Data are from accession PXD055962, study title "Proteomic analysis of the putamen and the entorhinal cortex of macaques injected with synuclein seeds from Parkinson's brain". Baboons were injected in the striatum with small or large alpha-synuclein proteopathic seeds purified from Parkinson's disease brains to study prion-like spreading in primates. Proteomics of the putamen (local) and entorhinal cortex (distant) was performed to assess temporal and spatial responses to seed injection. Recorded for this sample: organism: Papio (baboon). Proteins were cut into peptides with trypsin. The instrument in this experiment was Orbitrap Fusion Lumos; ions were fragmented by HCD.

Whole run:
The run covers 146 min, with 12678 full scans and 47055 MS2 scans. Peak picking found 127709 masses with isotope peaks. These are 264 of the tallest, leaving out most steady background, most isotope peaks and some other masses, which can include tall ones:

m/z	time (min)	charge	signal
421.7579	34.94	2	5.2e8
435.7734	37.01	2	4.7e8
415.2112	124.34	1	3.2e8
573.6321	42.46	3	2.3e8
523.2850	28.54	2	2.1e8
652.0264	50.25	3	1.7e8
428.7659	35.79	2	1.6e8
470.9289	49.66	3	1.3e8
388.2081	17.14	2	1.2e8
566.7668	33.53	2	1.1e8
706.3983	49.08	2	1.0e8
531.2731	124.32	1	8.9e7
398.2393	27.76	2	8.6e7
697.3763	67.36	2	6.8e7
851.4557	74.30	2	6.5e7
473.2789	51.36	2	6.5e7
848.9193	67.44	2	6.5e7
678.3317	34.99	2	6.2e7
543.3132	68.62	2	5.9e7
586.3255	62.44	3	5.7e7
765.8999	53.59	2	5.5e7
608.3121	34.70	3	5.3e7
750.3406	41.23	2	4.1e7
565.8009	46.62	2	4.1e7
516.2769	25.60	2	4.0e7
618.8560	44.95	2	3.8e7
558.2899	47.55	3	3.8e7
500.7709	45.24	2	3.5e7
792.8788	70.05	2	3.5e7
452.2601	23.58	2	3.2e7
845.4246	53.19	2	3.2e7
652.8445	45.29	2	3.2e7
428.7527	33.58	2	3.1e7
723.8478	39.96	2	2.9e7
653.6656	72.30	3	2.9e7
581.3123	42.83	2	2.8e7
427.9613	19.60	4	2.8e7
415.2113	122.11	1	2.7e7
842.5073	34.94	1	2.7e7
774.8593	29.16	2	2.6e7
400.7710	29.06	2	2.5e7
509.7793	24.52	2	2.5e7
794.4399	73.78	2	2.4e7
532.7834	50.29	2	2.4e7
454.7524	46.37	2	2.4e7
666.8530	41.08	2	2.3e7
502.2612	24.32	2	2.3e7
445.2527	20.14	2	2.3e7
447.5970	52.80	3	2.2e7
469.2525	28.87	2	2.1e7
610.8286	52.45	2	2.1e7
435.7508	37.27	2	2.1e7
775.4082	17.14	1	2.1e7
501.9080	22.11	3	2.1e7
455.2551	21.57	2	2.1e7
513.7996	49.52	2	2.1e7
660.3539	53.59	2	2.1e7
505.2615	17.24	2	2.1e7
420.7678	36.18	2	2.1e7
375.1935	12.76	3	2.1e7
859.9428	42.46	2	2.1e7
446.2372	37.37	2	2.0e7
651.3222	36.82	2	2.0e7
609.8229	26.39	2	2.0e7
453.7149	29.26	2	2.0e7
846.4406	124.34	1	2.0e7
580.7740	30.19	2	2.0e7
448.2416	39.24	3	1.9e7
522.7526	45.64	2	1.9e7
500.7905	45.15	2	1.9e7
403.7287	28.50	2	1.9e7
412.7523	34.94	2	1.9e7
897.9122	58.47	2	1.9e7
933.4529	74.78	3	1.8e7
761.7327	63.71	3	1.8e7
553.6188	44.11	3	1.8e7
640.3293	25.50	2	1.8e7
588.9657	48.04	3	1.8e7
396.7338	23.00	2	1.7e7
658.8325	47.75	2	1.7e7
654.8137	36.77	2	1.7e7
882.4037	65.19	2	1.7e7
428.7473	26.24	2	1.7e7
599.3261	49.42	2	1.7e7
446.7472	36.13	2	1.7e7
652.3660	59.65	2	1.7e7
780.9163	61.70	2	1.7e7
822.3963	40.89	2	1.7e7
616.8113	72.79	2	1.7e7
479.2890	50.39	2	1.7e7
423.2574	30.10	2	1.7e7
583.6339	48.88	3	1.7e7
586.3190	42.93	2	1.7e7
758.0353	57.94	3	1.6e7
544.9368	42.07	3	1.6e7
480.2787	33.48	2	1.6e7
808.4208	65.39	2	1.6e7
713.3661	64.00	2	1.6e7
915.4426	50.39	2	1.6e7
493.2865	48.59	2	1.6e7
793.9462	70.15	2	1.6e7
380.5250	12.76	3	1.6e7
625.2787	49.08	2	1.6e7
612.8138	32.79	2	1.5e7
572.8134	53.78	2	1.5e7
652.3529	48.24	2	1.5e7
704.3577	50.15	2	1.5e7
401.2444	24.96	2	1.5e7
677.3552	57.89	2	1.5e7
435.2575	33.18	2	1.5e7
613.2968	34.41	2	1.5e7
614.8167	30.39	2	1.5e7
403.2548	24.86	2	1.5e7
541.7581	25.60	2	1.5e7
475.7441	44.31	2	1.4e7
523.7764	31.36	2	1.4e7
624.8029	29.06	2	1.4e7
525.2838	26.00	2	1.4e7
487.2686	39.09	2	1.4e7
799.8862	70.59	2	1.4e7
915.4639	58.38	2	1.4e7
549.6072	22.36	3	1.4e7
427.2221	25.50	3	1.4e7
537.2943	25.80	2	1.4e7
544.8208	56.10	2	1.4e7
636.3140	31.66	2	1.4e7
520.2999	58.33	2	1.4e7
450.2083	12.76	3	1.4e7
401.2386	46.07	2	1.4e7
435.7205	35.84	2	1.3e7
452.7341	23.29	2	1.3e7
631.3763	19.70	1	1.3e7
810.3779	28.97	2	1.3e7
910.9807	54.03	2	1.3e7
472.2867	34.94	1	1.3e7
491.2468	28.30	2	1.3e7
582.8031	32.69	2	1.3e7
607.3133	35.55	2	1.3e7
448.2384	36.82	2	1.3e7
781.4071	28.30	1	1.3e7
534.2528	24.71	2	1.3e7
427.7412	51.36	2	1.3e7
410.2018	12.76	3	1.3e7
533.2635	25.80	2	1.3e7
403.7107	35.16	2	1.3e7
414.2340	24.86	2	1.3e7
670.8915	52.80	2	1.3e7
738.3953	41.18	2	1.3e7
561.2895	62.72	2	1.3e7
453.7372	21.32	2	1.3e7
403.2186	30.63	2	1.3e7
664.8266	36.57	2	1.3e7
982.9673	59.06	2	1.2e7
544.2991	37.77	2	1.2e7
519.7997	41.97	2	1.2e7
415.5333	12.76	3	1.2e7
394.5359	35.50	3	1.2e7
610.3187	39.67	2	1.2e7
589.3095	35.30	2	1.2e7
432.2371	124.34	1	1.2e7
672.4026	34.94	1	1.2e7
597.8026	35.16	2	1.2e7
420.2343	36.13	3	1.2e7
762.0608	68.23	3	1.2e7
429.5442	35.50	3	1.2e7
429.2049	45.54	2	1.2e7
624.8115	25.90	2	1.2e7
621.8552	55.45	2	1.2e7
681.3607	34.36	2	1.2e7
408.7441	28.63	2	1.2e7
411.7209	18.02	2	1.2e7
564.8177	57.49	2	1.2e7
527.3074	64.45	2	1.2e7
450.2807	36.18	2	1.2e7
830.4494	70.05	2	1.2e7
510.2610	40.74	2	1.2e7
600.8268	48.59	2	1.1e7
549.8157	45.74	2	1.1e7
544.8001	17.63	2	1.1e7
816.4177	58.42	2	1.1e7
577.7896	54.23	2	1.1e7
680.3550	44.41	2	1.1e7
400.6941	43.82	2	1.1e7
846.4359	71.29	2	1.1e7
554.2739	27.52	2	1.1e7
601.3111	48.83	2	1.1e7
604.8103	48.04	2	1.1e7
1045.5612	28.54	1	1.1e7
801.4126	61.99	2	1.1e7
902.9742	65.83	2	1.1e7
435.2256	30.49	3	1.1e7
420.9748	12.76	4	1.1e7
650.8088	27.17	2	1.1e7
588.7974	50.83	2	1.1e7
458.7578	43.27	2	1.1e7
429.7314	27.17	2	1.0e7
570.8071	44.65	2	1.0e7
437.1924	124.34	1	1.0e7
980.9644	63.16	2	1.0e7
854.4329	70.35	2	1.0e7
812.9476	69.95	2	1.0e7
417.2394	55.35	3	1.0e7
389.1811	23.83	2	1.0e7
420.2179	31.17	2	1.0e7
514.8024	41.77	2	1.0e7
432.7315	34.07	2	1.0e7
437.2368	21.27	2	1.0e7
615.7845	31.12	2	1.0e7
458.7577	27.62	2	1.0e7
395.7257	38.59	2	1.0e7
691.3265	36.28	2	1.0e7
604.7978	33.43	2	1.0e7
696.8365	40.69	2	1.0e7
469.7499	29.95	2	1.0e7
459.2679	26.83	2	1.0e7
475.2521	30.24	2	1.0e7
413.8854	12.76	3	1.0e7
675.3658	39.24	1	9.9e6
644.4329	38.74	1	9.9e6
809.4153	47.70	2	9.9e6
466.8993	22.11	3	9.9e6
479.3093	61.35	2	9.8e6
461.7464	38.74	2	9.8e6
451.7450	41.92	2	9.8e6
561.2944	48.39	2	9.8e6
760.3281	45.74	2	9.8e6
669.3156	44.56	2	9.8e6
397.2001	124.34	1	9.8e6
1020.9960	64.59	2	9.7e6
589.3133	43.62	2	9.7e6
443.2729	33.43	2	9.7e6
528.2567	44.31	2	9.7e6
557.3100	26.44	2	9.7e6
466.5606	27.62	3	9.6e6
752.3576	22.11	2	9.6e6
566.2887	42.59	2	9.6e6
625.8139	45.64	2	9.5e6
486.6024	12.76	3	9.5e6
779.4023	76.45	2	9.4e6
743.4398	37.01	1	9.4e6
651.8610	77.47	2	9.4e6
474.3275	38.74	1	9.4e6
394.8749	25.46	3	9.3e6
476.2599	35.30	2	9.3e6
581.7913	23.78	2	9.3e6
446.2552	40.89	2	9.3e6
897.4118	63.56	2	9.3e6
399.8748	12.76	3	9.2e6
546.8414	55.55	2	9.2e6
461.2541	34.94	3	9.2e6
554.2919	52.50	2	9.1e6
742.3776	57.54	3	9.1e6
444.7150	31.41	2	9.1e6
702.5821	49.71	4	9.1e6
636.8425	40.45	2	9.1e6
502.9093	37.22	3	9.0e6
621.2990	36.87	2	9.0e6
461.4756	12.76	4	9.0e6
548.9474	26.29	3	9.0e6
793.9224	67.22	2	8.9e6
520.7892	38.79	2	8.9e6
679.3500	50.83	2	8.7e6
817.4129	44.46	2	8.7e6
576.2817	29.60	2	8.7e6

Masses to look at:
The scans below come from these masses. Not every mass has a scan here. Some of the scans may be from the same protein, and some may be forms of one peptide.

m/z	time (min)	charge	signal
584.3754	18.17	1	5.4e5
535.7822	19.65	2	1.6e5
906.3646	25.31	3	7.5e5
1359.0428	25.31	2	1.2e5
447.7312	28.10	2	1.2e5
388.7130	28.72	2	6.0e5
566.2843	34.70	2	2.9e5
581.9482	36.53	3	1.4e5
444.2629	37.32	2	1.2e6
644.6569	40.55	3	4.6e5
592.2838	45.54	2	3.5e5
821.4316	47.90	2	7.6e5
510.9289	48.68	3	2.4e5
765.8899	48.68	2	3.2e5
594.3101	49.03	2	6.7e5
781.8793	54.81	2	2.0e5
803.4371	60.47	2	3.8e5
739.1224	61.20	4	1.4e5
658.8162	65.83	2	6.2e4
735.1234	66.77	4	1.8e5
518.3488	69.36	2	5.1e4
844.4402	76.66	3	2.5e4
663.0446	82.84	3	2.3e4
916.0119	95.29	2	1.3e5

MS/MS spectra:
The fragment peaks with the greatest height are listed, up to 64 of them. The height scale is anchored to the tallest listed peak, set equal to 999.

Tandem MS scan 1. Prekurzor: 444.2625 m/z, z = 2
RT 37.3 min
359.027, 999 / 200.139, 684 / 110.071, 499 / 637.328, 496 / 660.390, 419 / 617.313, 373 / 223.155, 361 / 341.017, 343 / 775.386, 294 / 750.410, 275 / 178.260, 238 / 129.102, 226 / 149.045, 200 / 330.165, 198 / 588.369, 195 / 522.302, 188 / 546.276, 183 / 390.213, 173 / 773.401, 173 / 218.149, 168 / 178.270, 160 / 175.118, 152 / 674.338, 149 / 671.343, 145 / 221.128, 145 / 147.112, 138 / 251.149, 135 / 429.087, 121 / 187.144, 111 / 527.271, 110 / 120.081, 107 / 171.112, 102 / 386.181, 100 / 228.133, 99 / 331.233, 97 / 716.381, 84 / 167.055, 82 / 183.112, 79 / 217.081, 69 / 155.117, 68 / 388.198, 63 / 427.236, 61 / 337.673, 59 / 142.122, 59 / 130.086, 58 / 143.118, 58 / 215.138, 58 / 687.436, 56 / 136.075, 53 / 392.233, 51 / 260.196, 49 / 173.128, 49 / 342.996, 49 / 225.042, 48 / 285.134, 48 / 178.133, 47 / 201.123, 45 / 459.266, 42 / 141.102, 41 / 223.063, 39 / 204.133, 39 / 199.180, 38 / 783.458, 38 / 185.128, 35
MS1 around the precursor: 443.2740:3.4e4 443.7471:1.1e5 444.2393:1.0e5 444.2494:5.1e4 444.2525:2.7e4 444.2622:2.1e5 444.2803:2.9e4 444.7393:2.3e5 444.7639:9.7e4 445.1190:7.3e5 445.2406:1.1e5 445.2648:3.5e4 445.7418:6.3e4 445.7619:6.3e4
First choice: EAVGGITIK [65%]; alternatively NISEIIAK [5%]
The fragments do not clearly separate these candidates.
Source protein: Metabotropic glutamate receptor 5 (GRM5, A0A096MW30, Papio anubis), if the peptide is right
Ions assigned, taking the likeliest candidate:
  147.112 y1 +K
  260.196 y2 +I
  588.369 y6
  687.436 y7 +V
  129.102 y1-H2O
  130.086 y1-NH3

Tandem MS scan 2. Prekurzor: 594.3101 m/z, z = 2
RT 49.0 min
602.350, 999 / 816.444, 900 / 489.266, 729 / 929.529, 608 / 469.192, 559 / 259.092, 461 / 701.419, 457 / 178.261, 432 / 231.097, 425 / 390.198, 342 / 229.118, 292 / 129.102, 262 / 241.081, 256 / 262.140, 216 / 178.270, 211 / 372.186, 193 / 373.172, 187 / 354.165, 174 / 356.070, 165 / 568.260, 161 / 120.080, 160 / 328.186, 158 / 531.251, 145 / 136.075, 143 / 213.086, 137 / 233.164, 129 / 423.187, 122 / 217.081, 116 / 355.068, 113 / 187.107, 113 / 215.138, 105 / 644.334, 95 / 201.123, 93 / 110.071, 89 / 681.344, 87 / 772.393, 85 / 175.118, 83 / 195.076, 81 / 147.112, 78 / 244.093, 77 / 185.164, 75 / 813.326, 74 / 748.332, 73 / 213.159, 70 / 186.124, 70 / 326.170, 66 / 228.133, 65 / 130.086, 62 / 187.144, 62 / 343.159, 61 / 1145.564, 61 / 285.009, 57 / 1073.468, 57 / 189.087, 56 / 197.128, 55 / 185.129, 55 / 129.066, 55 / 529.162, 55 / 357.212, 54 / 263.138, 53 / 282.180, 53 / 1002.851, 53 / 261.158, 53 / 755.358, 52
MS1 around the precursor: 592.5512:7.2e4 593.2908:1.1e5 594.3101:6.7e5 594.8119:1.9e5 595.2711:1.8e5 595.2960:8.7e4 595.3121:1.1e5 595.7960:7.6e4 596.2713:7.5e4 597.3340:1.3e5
First choice: EELDVLVQDK [99%]
Source protein: Dihydropyrimidinase-related protein 1 (CRMP1, A0A2I3MUP5, Papio anubis)
Ions assigned:
  147.112 y1 +K
  262.140 y2 +D
  390.198 y3 +Q
  489.266 y4 +V
  602.350 y5 +L
  701.419 y6 +V
  816.444 y7 +D
  929.529 y8 +L
  259.092 b2 +EE
  129.102 y1-H2O
  130.086 y1-NH3
  372.186 y3-H2O
  373.172 y3-NH3
  241.081 b2-H2O
  354.165 b3-H2O
  469.192 b4-H2O
  568.260 b5-H2O
  681.344 b6-H2O
  231.097 a2
  185.164 int VL-CO
  201.123 int LD-CO
  213.159 int VL
  228.133 int VQ
  229.118 int LD
  244.093 int QD
  328.186 int LDV
  343.159 int VQD

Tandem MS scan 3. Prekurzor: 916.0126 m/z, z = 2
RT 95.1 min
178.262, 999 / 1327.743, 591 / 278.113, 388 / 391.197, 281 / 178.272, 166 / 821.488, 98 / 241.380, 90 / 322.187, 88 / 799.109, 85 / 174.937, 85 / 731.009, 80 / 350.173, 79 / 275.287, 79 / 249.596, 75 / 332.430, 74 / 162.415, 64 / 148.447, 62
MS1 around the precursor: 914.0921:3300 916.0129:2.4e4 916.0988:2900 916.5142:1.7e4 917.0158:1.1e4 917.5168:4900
First choice: YNIIPVLSDILQESVK [60%]
Source protein: V-type proton ATPase subunit H (ATP6V1H, A0A096NBF5, Papio anubis), if the peptide is right
Ions assigned:
  1327.743 y12
  278.113 b2 +YN
  391.197 b3 +I

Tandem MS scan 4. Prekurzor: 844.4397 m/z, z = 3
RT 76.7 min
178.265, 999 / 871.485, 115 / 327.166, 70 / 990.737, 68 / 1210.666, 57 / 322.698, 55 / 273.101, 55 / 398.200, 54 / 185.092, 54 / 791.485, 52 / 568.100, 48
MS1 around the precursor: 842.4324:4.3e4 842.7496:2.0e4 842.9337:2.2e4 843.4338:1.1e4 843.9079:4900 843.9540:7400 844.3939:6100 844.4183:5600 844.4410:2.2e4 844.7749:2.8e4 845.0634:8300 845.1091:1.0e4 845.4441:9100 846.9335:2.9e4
First choice: (ac)-AAAAAAAVGGQQPSQPELPASGLALDK [60%]
Source protein: E3 ubiquitin-protein ligase (UBR3, A0A096NZF9, Papio anubis), if the peptide is right
Ions assigned:
  871.485 y9
  1210.666 y12 +PEL
  185.092 b2 +(ac)-AA
  327.166 b4 +AA
  398.200 b5 +A

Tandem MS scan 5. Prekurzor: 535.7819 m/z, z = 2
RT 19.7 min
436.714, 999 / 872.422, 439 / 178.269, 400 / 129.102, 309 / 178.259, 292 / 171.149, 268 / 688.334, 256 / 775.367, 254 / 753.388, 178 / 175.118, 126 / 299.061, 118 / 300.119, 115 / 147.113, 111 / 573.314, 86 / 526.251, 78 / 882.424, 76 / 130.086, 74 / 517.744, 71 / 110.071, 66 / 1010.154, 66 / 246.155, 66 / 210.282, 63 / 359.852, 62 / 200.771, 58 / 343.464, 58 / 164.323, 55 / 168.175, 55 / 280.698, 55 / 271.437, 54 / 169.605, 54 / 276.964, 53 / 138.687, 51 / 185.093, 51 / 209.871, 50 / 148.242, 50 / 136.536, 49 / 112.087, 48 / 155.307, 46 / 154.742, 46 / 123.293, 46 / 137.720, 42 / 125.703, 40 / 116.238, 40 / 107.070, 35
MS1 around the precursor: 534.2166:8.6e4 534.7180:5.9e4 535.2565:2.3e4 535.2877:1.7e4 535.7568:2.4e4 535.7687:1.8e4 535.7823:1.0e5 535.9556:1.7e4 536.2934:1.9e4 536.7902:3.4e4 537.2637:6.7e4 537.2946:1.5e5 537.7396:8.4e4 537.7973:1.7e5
First choice: VVPSDAQQAR [99%]
Source protein: Metabotropic glutamate receptor 5 (GRM5, A0A096MW30, Papio anubis)
Ions assigned:
  175.118 y1 +R
  246.155 y2 +A
  573.314 y5 +AQQ
  688.334 y6 +D
  775.367 y7 +S
  872.422 y8 +P
  436.714 y8++
  171.149 a2
  185.093 int PS
  300.119 int PSD
  112.087 immonium R-NH3

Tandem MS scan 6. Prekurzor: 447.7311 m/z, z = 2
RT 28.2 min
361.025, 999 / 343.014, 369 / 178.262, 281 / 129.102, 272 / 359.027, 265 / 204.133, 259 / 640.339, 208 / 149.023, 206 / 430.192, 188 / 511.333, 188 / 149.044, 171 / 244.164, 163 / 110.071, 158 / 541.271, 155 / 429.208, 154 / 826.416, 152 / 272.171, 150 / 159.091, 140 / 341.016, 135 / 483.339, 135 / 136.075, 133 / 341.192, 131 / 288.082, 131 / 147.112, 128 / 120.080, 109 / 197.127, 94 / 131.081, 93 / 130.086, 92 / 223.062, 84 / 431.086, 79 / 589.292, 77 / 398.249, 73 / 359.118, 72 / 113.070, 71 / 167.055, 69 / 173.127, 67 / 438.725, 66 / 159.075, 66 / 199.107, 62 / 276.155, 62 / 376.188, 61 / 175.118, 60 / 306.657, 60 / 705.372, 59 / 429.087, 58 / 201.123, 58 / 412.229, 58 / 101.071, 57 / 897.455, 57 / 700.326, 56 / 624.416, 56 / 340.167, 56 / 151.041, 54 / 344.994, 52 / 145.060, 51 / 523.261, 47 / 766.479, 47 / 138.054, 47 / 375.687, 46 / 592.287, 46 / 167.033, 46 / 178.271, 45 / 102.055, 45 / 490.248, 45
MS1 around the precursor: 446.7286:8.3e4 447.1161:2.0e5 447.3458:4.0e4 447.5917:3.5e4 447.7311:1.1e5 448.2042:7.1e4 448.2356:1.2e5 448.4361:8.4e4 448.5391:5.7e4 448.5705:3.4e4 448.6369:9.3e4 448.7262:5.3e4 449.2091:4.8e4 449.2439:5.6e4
First choice: QIYDVEK [90%]
Source protein: Large ribosomal subunit protein uL1m (MRPL1, A0A096MSA0, Papio anubis)
Ions assigned:
  147.112 y1 +K
  276.155 y2 +E
  490.248 y4 +DV
  129.102 y1-H2O
  130.086 y1-NH3
  101.071 a1
  438.725 parent-H2O++
  102.055 immonium E
  136.075 immonium Y

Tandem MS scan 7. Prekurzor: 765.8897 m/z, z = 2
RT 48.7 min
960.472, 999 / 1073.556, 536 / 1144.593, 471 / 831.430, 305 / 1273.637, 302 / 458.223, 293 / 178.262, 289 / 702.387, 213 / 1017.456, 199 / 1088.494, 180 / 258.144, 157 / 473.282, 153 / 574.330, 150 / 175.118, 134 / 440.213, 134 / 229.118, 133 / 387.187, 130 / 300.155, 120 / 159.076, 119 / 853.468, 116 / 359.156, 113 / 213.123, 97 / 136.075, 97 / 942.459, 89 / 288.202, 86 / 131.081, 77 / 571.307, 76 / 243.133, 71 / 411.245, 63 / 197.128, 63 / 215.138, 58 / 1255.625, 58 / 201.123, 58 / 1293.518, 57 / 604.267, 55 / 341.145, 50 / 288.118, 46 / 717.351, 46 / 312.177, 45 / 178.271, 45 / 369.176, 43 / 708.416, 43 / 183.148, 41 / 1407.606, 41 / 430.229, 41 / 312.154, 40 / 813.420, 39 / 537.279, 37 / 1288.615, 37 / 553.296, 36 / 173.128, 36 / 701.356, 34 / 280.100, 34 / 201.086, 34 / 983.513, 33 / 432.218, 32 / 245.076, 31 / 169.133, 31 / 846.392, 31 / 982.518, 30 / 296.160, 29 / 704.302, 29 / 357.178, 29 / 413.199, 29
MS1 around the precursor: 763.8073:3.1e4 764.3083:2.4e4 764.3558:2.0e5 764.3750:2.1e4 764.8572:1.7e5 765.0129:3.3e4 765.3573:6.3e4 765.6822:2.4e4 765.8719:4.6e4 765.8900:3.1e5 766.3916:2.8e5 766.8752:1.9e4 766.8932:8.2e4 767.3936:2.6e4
First choice: SAVEAIEEQTGQLR [99%]
Source protein: N-terminal EF-hand calcium-binding protein 2 (NECAB2, A0A2I3LJM5, Papio anubis)
Ions assigned:
  175.118 y1 +R
  288.202 y2 +L
  473.282 y4 +GQ
  574.330 y5 +T
  702.387 y6 +Q
  831.430 y7 +E
  960.472 y8 +E
  1073.556 y9 +I
  537.279 y9++
  1144.593 y10 +A
  1273.637 y11 +E
  159.076 b2 +SA
  258.144 b3 +V
  387.187 b4 +E
  458.223 b5 +A
  571.307 b6 +I
  813.420 y7-H2O
  942.459 y8-H2O
  1255.625 y11-H2O
  369.176 b4-H2O
  440.213 b5-H2O
  553.296 b6-H2O
  131.081 a2
  430.229 a5
  201.086 int EA
  201.123 int VE-CO
  215.138 int IE-CO
  229.118 int VE
  243.133 int IE
  300.155 int AVE
  341.145 int EQT-H2O
  359.156 int EQT

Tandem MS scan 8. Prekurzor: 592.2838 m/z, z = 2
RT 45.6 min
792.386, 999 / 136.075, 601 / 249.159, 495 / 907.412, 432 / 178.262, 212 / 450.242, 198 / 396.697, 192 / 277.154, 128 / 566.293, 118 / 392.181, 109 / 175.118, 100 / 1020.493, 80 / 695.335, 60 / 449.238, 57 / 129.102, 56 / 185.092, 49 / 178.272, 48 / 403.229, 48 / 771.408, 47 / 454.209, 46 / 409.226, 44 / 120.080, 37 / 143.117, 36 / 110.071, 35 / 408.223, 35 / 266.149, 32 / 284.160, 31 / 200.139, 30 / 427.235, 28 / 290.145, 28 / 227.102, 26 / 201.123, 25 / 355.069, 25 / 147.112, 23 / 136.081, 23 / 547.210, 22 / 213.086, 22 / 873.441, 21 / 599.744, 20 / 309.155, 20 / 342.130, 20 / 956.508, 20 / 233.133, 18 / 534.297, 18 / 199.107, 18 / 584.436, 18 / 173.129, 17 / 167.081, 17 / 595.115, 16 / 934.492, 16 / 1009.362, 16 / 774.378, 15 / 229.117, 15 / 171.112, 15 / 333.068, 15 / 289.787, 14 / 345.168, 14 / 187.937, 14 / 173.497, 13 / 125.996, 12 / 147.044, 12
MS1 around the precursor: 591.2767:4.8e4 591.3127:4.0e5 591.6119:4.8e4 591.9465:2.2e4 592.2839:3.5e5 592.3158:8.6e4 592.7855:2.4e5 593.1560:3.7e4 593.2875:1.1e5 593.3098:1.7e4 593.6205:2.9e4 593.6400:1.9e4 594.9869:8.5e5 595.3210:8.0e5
First choice: YLDPEYIDR [99%]
Source protein: Dynactin subunit 3 (DCTN3, A0A2I3M6D6, Papio anubis)
Ions assigned:
  175.118 y1 +R
  290.145 y2 +D
  403.229 y3 +I
  566.293 y4 +Y
  695.335 y5 +E
  792.386 y6 +P
  396.697 y6++
  907.412 y7 +D
  454.209 y7++
  1020.493 y8 +L
  277.154 b2 +YL
  392.181 b3 +D
  774.378 y6-H2O
  249.159 a2
  185.092 int DP-CO
  199.107 int PE-CO
  201.123 int LD-CO
  213.086 int DP
  227.102 int PE
  229.117 int LD
  342.130 int DPE
  136.075 immonium Y

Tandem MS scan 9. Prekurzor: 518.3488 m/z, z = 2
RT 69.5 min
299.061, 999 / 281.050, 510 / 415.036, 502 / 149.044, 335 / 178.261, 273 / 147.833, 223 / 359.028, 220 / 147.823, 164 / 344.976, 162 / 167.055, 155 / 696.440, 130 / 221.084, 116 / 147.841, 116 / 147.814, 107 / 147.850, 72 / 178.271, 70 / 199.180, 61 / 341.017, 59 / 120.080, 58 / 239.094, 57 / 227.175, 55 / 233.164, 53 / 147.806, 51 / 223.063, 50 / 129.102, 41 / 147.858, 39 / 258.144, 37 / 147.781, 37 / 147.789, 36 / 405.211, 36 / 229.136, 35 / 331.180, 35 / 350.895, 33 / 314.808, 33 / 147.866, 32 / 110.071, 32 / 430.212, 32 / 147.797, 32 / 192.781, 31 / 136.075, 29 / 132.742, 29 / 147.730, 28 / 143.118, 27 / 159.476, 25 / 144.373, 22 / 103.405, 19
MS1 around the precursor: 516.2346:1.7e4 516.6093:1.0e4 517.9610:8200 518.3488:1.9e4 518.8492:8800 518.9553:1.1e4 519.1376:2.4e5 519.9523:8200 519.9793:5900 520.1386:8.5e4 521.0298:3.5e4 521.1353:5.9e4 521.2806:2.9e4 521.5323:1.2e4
First choice: LLLPTPLLR [30%]
Source protein: Phospholipid phosphatase-related protein type 2 (PLPPR2, A0A2I3M7F1, Papio anubis), if the peptide is right
Ions assigned:
  696.440 y6
  227.175 b2 +LL
  199.180 a2

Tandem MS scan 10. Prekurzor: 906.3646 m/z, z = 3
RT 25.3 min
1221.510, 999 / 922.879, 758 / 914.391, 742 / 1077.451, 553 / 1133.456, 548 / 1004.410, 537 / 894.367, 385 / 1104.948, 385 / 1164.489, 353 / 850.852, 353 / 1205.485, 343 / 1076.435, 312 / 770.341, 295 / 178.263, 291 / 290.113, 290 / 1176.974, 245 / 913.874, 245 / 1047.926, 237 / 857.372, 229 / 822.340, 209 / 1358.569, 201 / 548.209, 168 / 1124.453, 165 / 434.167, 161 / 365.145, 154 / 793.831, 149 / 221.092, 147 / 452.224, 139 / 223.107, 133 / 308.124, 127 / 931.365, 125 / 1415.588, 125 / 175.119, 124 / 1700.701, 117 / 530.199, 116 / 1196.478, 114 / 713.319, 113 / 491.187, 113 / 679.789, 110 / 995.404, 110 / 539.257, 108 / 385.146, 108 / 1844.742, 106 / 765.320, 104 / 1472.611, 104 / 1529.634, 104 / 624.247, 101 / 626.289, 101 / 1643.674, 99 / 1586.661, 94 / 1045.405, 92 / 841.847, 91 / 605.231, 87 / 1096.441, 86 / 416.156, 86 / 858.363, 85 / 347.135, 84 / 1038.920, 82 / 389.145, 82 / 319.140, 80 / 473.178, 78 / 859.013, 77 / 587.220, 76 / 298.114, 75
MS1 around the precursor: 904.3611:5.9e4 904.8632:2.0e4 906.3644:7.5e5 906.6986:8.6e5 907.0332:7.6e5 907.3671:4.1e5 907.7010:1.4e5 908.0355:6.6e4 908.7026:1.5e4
First choice: GSYGSGGGSYGSGGGGGGHGSYGSGSSSGGYR [99%]
Source protein: Keratin, type II cytoskeletal 1 (KRT1, A0A096NAU0, Papio anubis) (or a close relative)
Ions assigned:
  175.119 y1 +R
  452.224 y4 +GGY
  539.257 y5 +S
  626.289 y6 +S
  713.319 y7 +S
  770.341 y8 +G
  857.372 y9 +S
  914.391 y10 +G
  1077.451 y11 +Y
  1164.489 y12 +S
  1221.510 y13 +G
  1358.569 y14 +H
  679.789 y14++
  1415.588 y15 +G
  1472.611 y16 +G
  1529.634 y17 +G
  765.320 y17++
  1586.661 y18 +G
  793.831 y18++
  1643.674 y19 +G
  822.340 y19++
  1700.701 y20 +G
  850.852 y20++
  894.367 y21++ +S
  1844.742 y22 +G
  922.879 y22++
  1004.410 y23++ +Y
  1047.926 y24++ +S
  1076.435 y25++ +G
  1104.948 y26++ +G
  1176.974 y28++ +SG
  1205.485 y29++ +G
  308.124 b3 +GSY
  365.145 b4 +G
  841.847 y20-H2O++
  913.874 y22-H2O++
  995.404 y23-H2O++
  1038.920 y24-H2O++
  1096.441 y26-NH3++
  1196.478 y29-H2O++
  290.113 b3-H2O
  347.135 b4-H2O
  434.167 b5-H2O
  491.187 b6-H2O
  548.209 b7-H2O
  605.231 b8-H2O
  221.092 int YG

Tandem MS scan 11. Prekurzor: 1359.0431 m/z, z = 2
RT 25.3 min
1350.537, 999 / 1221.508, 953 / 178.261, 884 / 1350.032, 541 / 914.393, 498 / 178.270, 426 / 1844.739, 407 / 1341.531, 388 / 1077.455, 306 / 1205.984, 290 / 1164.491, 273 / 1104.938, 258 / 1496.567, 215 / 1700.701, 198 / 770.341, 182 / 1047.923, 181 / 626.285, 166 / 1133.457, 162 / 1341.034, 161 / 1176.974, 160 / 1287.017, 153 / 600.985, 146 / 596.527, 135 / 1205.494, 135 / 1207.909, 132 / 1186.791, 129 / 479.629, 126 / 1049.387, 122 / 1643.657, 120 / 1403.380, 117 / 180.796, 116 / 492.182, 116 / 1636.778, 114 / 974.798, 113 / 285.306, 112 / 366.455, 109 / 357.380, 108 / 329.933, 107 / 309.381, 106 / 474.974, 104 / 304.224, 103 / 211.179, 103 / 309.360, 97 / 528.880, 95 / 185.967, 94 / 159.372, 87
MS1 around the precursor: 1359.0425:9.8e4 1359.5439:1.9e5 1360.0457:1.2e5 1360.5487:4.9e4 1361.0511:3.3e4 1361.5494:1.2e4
The same neutral mass as scan 10, in a different charge state and at about the same time. Recurring here: scan 10's y13, y19, y20, y22, y24++, y26++, y28++ and y29++.
First choice: GSYGSGGGSYGSGGGGGGHGSYGSGSSSGGYR [90%]
Source protein: Keratin, type II cytoskeletal 1 (KRT1, A0A096NAU0, Papio anubis) (or a close relative)
Ions assigned:
  626.285 y6
  770.341 y8 +GS
  914.393 y10 +GS
  1077.455 y11 +Y
  1164.491 y12 +S
  1221.508 y13 +G
  1643.657 y19
  1700.701 y20 +G
  1844.739 y22 +GS
  1047.923 y24++ +SY
  1104.938 y26++ +GG
  1176.974 y28++ +SG
  1205.494 y29++ +G
  1287.017 y30++ +Y
  1496.567 b19
  1350.032 parent-H2O++
  1350.537 parent-NH3++

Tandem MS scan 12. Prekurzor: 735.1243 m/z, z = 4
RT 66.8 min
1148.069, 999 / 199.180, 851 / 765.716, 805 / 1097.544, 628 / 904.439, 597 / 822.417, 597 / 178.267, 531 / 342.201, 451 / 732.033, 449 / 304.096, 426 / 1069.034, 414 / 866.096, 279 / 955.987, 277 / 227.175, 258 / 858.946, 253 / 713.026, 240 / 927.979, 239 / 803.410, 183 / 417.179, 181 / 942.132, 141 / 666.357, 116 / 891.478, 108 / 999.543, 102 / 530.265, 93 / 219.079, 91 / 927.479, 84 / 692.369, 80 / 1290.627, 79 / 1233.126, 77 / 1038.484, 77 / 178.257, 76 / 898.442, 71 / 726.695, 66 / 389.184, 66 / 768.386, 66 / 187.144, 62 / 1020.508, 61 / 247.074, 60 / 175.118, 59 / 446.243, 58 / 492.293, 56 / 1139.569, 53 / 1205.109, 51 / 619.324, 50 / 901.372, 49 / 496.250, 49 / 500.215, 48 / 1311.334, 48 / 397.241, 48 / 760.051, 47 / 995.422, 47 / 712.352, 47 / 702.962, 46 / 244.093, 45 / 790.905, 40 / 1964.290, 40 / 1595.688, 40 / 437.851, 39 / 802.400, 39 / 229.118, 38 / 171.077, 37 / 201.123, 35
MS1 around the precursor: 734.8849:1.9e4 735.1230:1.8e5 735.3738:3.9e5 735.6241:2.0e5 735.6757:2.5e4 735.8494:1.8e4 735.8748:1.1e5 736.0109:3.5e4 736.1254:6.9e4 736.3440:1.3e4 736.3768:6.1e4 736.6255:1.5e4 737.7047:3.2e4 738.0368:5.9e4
First choice: ILDMGITGPEGHALSRPEELEAEAVFR [99%]
Source protein: Dihydropyrimidinase-related protein 1 (CRMP1, A0A2I3MUP5, Papio anubis)
Ions assigned:
  175.118 y1 +R
  492.293 y4 +AVF
  692.369 y6 +AE
  858.946 y15++
  927.479 y16++ +H
  955.987 y17++ +G
  1020.508 y18++ +E
  1069.034 y19++ +P
  713.026 y19+++
  1097.544 y20++ +G
  732.033 y20+++
  1148.069 y21++ +T
  765.716 y21+++
  803.410 y22+++ +I
  1233.126 y23++ +G
  822.417 y23+++
  866.096 y24+++ +M
  904.439 y25+++ +D
  942.132 y26+++ +L
  227.175 b2 +IL
  342.201 b3 +D
  530.265 b5 +MG
  199.180 a2
  201.123 int LS
  219.079 int DM-CO
  229.118 int LD
  247.074 int DM
  304.096 int DMG
  417.179 int LDMG

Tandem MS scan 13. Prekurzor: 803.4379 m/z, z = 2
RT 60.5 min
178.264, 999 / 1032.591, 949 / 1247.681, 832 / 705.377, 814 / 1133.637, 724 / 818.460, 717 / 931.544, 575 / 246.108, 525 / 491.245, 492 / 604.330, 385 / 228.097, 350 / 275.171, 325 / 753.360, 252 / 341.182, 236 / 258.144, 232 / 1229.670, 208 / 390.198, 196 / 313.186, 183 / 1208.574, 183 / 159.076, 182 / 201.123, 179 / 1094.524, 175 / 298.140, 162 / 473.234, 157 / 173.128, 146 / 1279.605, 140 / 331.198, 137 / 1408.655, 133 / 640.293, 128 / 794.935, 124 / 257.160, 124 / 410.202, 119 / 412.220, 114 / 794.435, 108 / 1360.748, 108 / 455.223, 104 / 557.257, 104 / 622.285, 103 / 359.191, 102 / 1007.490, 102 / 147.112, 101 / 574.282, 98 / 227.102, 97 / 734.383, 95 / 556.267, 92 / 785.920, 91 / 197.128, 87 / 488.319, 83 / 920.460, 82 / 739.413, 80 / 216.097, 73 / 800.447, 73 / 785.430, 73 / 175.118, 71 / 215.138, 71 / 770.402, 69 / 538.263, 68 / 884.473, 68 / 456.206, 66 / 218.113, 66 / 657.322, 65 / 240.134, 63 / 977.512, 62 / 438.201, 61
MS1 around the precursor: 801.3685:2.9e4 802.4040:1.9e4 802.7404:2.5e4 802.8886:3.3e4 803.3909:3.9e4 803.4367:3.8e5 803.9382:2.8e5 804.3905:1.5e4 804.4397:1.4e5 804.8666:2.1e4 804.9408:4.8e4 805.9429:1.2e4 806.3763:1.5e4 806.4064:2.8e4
First choice: TGSLNTTLLTLTDQK [99%]
Source protein: NADH-ubiquinone oxidoreductase chain 4 (ND4, K9MUQ8, Papio anubis)
Ions assigned:
  147.112 y1 +K
  275.171 y2 +Q
  390.198 y3 +D
  491.245 y4 +T
  604.330 y5 +L
  705.377 y6 +T
  818.460 y7 +L
  931.544 y8 +L
  1032.591 y9 +T
  1133.637 y10 +T
  1247.681 y11 +N
  159.076 b2 +TG
  246.108 b3 +S
  359.191 b4 +L
  473.234 b5 +N
  574.282 b6 +T
  257.160 y2-H2O
  258.144 y2-NH3
  800.447 y7-H2O
  1229.670 y11-H2O
  228.097 b3-H2O
  341.182 b4-H2O
  455.223 b5-H2O
  456.206 b5-NH3
  556.267 b6-H2O
  557.257 b6-NH3
  657.322 b7-H2O
  770.402 b8-H2O
  884.473 b9-NH3
  218.113 a3
  331.198 a4
  794.435 parent-H2O++
  173.128 int SL-CO
  197.128 int TL-H2O
  201.123 int SL
  215.138 int TL
  216.097 int NT
  794.935 parent-H2O++ 13C

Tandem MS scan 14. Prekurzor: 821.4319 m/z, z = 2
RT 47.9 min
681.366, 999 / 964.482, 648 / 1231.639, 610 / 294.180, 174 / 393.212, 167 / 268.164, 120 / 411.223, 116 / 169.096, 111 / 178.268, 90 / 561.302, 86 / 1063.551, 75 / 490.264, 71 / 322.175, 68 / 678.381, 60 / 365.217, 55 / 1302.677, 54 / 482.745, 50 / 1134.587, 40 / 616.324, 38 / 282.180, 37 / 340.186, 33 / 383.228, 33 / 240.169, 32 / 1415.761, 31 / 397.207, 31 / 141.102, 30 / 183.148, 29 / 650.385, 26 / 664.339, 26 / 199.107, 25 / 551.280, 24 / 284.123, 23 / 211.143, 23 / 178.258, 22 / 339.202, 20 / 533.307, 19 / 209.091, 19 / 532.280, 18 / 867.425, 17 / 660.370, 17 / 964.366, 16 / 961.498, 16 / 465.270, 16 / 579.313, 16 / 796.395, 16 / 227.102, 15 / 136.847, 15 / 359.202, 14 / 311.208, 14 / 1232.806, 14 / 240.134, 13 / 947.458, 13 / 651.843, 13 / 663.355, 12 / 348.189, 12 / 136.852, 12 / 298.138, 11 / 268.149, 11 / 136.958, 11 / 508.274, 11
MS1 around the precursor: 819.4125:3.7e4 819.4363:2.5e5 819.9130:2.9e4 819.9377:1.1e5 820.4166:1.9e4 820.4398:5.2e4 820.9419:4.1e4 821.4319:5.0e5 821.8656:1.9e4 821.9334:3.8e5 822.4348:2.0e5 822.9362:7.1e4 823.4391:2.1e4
First choice: EPLAPAVPADPGPASPR [99%]
Source protein: N-terminal EF-hand calcium-binding protein 2 (NECAB2, A0A2I3LJM5, Papio anubis)
Ions assigned:
  359.202 y3 +SPR
  681.366 y7
  796.395 y8 +D
  867.425 y9 +A
  964.482 y10 +P
  482.745 y10++
  1063.551 y11 +V
  532.280 y11++
  1134.587 y12 +A
  1231.639 y13 +P
  616.324 y13++
  1302.677 y14 +A
  651.843 y14++
  1415.761 y15 +L
  227.102 b2 +EP
  340.186 b3 +L
  411.223 b4 +A
  508.274 b5 +P
  579.313 b6 +A
  678.381 b7 +V
  961.498 b10 +PAD
  663.355 y7-H2O
  664.339 y7-NH3
  947.458 y10-NH3
  209.091 b2-H2O
  322.175 b3-H2O
  393.212 b4-H2O
  490.264 b5-H2O
  561.302 b6-H2O
  660.370 b7-H2O
  199.107 a2
  383.228 a4
  650.385 a7
  141.102 int AP-CO
  169.096 int AP
  183.148 int PL-CO
  211.143 int PL
  240.134 int APA
  268.164 int PAV
  282.180 int PLA
  284.123 int PAD
  339.202 int APAV
  365.217 int PAVP
  551.280 int PAVPAD

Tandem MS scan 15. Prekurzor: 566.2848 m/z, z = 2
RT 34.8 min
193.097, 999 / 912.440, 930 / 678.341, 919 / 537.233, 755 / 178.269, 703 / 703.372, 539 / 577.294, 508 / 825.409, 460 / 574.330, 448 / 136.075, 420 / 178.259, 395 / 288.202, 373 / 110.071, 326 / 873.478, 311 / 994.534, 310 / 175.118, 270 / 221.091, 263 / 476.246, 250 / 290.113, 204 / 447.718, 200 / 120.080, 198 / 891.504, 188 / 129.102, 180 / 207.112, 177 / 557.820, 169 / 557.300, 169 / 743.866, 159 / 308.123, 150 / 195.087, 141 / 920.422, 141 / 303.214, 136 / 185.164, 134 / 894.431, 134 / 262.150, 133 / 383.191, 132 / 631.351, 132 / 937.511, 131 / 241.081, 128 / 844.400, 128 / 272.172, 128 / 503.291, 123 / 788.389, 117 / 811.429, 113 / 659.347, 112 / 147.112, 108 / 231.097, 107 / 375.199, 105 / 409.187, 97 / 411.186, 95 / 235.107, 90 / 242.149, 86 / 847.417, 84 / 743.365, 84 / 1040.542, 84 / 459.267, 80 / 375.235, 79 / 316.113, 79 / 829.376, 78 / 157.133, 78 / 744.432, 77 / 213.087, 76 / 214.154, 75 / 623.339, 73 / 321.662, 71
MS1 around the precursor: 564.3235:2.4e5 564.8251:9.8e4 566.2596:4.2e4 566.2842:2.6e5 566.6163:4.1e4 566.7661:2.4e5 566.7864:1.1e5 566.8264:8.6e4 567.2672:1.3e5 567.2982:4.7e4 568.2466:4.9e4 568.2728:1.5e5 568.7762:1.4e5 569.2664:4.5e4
First choice: EEGLEAQISR [99%]
Source protein: N-terminal EF-hand calcium-binding protein 2 (NECAB2, A0A2I3LJM5, Papio anubis)
Ions assigned:
  175.118 y1 +R
  262.150 y2 +S
  375.235 y3 +I
  503.291 y4 +Q
  574.330 y5 +A
  703.372 y6 +E
  873.478 y8 +GL
  316.113 b3 +EEG
  557.300 y5-NH3
  241.081 b2-H2O
  411.186 b4-H2O
  231.097 a2
Probably co-isolated: GYSFTTTAER (2+, m/z 566.77): b2 221.091, b3 308.123, y3 375.199, y4 476.246, y5 577.294, y6 678.341, y7 825.409, b8 829.376, y8 912.440

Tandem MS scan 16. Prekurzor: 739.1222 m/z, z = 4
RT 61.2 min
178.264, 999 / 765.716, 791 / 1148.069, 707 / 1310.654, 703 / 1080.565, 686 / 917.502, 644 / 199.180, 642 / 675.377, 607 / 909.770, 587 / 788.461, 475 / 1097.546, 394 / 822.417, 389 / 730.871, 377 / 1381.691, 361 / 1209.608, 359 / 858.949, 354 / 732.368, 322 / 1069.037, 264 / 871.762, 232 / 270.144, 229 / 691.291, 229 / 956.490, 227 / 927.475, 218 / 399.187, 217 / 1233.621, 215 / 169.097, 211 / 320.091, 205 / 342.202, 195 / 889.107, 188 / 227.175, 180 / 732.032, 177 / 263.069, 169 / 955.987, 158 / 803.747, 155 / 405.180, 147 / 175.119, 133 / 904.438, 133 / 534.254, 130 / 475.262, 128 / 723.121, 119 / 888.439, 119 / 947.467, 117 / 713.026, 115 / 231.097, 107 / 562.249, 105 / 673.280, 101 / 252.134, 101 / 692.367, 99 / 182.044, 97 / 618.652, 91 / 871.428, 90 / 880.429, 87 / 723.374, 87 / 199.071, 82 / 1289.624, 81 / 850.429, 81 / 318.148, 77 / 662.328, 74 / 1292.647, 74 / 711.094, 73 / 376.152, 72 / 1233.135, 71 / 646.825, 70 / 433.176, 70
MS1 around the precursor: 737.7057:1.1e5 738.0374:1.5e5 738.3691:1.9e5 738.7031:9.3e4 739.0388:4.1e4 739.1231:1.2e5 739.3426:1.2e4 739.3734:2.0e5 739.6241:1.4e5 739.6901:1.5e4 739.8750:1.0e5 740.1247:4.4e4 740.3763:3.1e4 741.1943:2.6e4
Against scan 12, the neutral mass is about 15.99 Da heavier. Shared peaks include that scan's y17++, y19++, y19+++, y20++, y20+++, y21++, y21+++ and y23+++. Shifted by that mass, divided by the ion's charge: scan 12's y24+++ to 871.428, y25+++ to 909.770, y26+++ to 947.467.
First choice: ILDM(ox)GITGPEGHALSRPEELEAEAVFR [99%]
Source protein: Dihydropyrimidinase-related protein 1 (CRMP1, A0A2I3MUP5, Papio anubis)
Ions assigned:
  175.119 y1 +R
  692.367 y6
  1289.624 y11
  723.374 y12++ +R
  858.949 y15++ +ALS
  927.475 y16++ +H
  618.652 y16+++
  955.987 y17++ +G
  1069.037 y19++ +PE
  713.026 y19+++
  1097.546 y20++ +G
  732.032 y20+++
  1148.069 y21++ +T
  765.716 y21+++
  822.417 y23+++ +GI
  871.428 y24+++ +M(ox)
  909.770 y25+++ +D
  947.467 y26+++ +L
  227.175 b2 +IL
  342.202 b3 +D
  475.262 y4-NH3
  850.429 y15-NH3++
  199.180 a2
  723.121 parent-CH4SO++++
  263.069 int DM(ox)
  318.148 int M(ox)GI
  320.091 int DM(ox)G
  376.152 int LDM(ox)
  433.176 int LDM(ox)G
  732.368 y20+++ 13C
  871.762 y24+++ 13C
  956.490 y17++ 13C

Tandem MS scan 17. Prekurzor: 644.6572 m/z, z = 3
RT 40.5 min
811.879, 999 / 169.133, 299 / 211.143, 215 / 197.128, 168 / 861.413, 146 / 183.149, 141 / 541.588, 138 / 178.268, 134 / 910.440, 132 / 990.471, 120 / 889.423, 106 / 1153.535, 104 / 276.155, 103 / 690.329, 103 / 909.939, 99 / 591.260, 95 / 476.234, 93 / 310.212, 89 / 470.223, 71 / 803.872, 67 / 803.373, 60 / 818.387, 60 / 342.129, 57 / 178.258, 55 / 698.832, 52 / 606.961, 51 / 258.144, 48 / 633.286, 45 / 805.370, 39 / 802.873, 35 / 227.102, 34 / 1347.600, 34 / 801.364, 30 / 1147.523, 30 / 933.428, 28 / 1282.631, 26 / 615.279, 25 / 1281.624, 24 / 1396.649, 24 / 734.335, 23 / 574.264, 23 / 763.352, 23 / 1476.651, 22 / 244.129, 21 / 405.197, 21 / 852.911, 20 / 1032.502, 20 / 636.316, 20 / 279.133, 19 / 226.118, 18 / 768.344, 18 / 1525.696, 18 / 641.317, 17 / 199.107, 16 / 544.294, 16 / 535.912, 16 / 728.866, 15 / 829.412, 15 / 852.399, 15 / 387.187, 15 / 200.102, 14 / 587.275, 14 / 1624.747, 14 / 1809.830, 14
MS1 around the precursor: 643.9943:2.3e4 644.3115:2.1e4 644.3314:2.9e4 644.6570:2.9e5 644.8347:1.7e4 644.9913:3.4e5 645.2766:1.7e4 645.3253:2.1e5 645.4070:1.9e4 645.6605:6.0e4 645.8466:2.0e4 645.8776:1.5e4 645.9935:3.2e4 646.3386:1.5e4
First choice: IPVPEDKYTAQVDAEEK [99%]
Source protein: ATP synthase peripheral stalk subunit d, mitochondrial (A0A096NEG4, Papio anubis)
Ions assigned:
  276.155 y2 +EK
  405.197 y3 +E
  476.234 y4 +A
  591.260 y5 +D
  690.329 y6 +V
  818.387 y7 +Q
  889.423 y8 +A
  990.471 y9 +T
  1153.535 y10 +Y
  1281.624 y11 +K
  641.317 y11++
  1396.649 y12 +D
  698.832 y12++
  1525.696 y13 +E
  763.352 y13++
  811.879 y14++ +P
  541.588 y14+++
  861.413 y15++ +V
  909.939 y16++ +P
  606.961 y16+++
  211.143 b2 +IP
  310.212 b3 +V
  728.866 b13++
  258.144 y2-H2O
  387.187 y3-H2O
  801.364 y7-NH3
  802.873 y14-H2O++
  852.399 y15-H2O++
  183.149 a2
  169.133 int PV-CO
  197.128 int PV
  199.107 int PE-CO
  200.102 int AQ
  227.102 int PE
  244.129 int DK
  342.129 int PED
  470.223 int PEDK
  633.286 int PEDKY
  734.335 int PEDKYT
  803.373 y14-H2O++ 13C
  803.872 y14-H2O++ 13C2
  910.440 y16++ 13C
  1282.631 y11 13C

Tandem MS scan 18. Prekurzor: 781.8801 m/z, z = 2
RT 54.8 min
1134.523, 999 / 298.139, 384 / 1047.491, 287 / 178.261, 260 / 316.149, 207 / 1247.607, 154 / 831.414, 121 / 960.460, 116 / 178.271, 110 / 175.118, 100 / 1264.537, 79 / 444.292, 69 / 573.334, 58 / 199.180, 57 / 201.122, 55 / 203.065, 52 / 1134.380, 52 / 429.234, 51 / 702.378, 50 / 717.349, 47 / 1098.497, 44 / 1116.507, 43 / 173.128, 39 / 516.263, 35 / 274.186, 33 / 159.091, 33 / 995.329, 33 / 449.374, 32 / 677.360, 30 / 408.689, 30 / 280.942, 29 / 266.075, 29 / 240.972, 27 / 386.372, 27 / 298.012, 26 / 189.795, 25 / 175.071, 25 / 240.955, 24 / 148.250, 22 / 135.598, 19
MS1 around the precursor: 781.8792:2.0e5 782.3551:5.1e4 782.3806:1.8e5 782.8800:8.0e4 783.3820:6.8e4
First choice: DSLISSEEEEGLVR [99%]
Source protein: Metabotropic glutamate receptor 5 (GRM5, A0A096MW30, Papio anubis)
Ions assigned:
  175.118 y1 +R
  274.186 y2 +V
  444.292 y4 +GL
  573.334 y5 +E
  702.378 y6 +E
  831.414 y7 +E
  960.460 y8 +E
  1047.491 y9 +S
  1134.523 y10 +S
  1247.607 y11 +I
  203.065 b2 +DS
  316.149 b3 +L
  429.234 b4 +I
  516.263 b5 +S
  1116.507 y10-H2O
  298.139 b3-H2O
  175.071 a2
  173.128 int SL-CO
  201.122 int SL

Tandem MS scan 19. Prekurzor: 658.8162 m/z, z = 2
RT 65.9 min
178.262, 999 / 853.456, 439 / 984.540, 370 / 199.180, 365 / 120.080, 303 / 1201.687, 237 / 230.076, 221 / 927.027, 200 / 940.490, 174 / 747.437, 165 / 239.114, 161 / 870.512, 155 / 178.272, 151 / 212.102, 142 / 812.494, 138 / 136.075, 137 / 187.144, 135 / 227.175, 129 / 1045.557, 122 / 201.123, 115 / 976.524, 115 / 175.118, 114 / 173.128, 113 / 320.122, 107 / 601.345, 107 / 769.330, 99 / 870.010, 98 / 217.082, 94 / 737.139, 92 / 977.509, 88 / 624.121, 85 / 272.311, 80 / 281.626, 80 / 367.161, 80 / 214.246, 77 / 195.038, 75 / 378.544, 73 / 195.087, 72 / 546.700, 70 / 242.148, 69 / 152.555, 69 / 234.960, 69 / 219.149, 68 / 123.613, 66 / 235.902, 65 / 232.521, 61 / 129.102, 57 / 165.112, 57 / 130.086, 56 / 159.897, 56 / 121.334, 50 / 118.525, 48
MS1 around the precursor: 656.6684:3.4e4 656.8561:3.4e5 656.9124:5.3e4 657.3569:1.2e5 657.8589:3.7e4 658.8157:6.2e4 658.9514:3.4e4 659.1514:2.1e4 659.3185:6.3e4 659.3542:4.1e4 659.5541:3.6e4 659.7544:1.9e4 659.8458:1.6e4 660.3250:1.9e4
First choice: DNFSPYLFASR [90%]
Source protein: Phospholipid phosphatase-related protein type 2 (PLPPR2, A0A2I3M7F1, Papio anubis)
Ions assigned:
  175.118 y1 +R
  853.456 y7
  940.490 y8 +S
  230.076 b2 +DN
  120.080 immonium F
  136.075 immonium Y

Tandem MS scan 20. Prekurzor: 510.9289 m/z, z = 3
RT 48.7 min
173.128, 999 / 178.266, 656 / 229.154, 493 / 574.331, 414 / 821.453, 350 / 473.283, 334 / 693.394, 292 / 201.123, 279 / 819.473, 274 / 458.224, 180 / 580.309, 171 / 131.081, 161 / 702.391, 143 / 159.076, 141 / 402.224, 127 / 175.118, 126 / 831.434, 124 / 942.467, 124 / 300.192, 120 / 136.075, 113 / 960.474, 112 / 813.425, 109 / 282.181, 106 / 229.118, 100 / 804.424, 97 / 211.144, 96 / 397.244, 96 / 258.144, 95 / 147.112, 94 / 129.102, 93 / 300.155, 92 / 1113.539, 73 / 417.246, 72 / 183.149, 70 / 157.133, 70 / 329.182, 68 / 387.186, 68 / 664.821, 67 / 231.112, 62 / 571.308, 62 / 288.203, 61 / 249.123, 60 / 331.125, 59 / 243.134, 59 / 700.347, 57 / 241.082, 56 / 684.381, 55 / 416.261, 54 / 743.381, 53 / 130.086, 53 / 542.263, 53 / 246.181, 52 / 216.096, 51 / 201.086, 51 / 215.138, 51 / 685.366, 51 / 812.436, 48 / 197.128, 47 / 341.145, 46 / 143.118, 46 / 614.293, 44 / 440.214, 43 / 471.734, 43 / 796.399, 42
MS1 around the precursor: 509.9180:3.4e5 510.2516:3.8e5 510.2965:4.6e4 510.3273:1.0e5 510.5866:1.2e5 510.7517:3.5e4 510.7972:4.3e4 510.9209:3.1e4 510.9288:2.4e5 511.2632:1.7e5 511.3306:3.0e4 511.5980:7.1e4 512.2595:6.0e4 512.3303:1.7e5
Same neutral mass as scan 7, in a different charge state and at about the same time. Recurring here: scan 7's b6, y1, y2, y4, y5, y6, y7 and y8.
First choice: SAVEAIEEQTGQLR [99%]
Source protein: N-terminal EF-hand calcium-binding protein 2 (NECAB2, A0A2I3LJM5, Papio anubis)
Ions assigned:
  175.118 y1 +R
  288.203 y2 +L
  416.261 y3 +Q
  473.283 y4 +G
  574.331 y5 +T
  702.391 y6 +Q
  831.434 y7 +E
  960.474 y8 +E
  159.076 b2 +SA
  258.144 b3 +V
  387.186 b4 +E
  458.224 b5 +A
  571.308 b6 +I
  700.347 b7 +E
  684.381 y6-H2O
  685.366 y6-NH3
  813.425 y7-H2O
  942.467 y8-H2O
  471.734 y8-H2O++
  440.214 b5-H2O
  131.081 a2
  300.155 int AVE

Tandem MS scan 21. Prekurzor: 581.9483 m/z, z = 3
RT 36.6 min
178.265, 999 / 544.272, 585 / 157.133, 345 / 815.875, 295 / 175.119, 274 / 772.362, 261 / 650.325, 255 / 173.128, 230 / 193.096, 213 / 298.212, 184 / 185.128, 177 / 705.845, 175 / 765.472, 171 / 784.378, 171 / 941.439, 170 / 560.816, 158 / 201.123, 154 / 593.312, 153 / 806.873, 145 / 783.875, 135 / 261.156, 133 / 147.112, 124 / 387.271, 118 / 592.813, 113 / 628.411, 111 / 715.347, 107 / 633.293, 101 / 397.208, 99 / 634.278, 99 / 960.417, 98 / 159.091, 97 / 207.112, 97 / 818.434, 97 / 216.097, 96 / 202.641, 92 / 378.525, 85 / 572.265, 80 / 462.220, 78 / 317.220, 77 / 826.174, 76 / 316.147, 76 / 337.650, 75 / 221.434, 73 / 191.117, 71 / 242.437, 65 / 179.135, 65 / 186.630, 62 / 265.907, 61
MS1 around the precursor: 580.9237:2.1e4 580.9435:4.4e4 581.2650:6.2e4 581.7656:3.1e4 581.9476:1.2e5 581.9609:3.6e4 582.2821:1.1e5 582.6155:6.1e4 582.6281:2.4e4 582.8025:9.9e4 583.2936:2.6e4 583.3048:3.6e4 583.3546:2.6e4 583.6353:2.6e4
First choice: LSDEDGTNM(ox)HLQLVR [99%]
Source protein: N-terminal EF-hand calcium-binding protein 2 (NECAB2, A0A2I3LJM5, Papio anubis)
Ions assigned:
  175.119 y1 +R
  387.271 y3 +LV
  628.411 y5 +LQ
  765.472 y6 +H
  592.813 y10++
  650.325 y11++ +D
  772.362 y13++ +DE
  815.875 y14++ +S
  201.123 b2 +LS
  316.147 b3 +D
  560.816 y10-CH4SO++
  705.845 y12-H2O++
  783.875 y14-CH4SO++
  806.873 y14-H2O++
  173.128 a2
  593.312 y10++ 13C
  784.378 y14-CH4SO++ 13C

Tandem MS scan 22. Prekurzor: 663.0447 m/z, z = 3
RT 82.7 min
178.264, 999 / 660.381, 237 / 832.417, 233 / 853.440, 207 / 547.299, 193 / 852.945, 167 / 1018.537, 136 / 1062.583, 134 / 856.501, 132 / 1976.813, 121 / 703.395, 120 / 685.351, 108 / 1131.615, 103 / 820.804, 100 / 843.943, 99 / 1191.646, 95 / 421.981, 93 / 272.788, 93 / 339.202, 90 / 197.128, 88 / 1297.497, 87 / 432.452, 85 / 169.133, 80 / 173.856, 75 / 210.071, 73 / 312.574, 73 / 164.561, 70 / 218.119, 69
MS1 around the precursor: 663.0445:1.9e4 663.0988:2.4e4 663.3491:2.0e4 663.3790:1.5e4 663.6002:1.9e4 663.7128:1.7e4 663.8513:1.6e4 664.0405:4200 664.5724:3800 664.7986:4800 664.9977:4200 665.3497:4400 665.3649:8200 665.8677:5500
First choice: RYNIIPVLSDILQESVK [90%]
Source protein: V-type proton ATPase subunit H (ATP6V1H, A0A096NBF5, Papio anubis)
Ions assigned:
  703.395 y6
  1018.537 y9 +SDI
  1131.615 y10 +L
  547.299 b4
  660.381 b5 +I
  856.501 b7 +PV

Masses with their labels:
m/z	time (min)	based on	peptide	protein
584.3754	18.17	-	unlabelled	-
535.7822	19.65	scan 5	VVPSDAQQAR	GRM5
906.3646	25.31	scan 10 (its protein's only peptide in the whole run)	GSYGSGGGSYGSGGGGGGHGSYGSGSSSGGYR	KRT1 (or a close relative) (rests on one peptide)
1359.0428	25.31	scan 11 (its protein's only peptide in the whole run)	GSYGSGGGSYGSGGGGGGHGSYGSGSSSGGYR	KRT1 (or a close relative) (rests on one peptide)
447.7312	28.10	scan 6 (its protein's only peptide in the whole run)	QIYDVEK	MRPL1 (rests on one peptide)
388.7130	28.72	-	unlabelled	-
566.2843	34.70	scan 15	EEGLEAQISR	NECAB2
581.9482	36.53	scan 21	LSDEDGTNM(ox)HLQLVR	NECAB2
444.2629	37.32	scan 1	EAVGGITIK (uncertain)	GRM5, if the peptide is right
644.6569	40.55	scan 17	IPVPEDKYTAQVDAEEK	ATP synthase peripheral stalk subunit d, mitochondrial (A0A096NEG4)
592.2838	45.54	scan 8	YLDPEYIDR	DCTN3
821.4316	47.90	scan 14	EPLAPAVPADPGPASPR	NECAB2
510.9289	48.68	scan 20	SAVEAIEEQTGQLR	NECAB2
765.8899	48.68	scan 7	SAVEAIEEQTGQLR	NECAB2
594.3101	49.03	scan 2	EELDVLVQDK	CRMP1
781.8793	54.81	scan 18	DSLISSEEEEGLVR	GRM5
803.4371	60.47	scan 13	TGSLNTTLLTLTDQK	ND4
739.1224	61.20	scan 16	ILDM(ox)GITGPEGHALSRPEELEAEAVFR	CRMP1
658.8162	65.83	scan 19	DNFSPYLFASR	PLPPR2
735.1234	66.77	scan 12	ILDMGITGPEGHALSRPEELEAEAVFR	CRMP1
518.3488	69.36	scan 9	LLLPTPLLR (only a guess)	PLPPR2, if the peptide is right
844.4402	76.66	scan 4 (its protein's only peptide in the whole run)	(ac)-AAAAAAAVGGQQPSQPELPASGLALDK (uncertain)	UBR3, if the peptide is right (rests on one peptide)
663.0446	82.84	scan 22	RYNIIPVLSDILQESVK	ATP6V1H
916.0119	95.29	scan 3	YNIIPVLSDILQESVK (uncertain)	ATP6V1H, if the peptide is right

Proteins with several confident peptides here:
- Scans 2, 12 and 16: 2 peptides of Dihydropyrimidinase-related protein 1 (CRMP1, A0A2I3MUP5, Papio anubis). These scans cover residues 264-273 and 326-352 of its 686 residues.
- Scans 5 and 18: 2 peptides of Metabotropic glutamate receptor 5 (GRM5, A0A096MW30, Papio anubis). These scans cover residues 115-128 and 191-200 of its 1212 residues. Scan 1 may belong here too.
- Scans 7, 14, 15, 20 and 21: 4 peptides of N-terminal EF-hand calcium-binding protein 2 (NECAB2, A0A2I3LJM5, Papio anubis). These scans cover residues 43-59, 186-199, 245-254 and 275-289 of its 386 residues.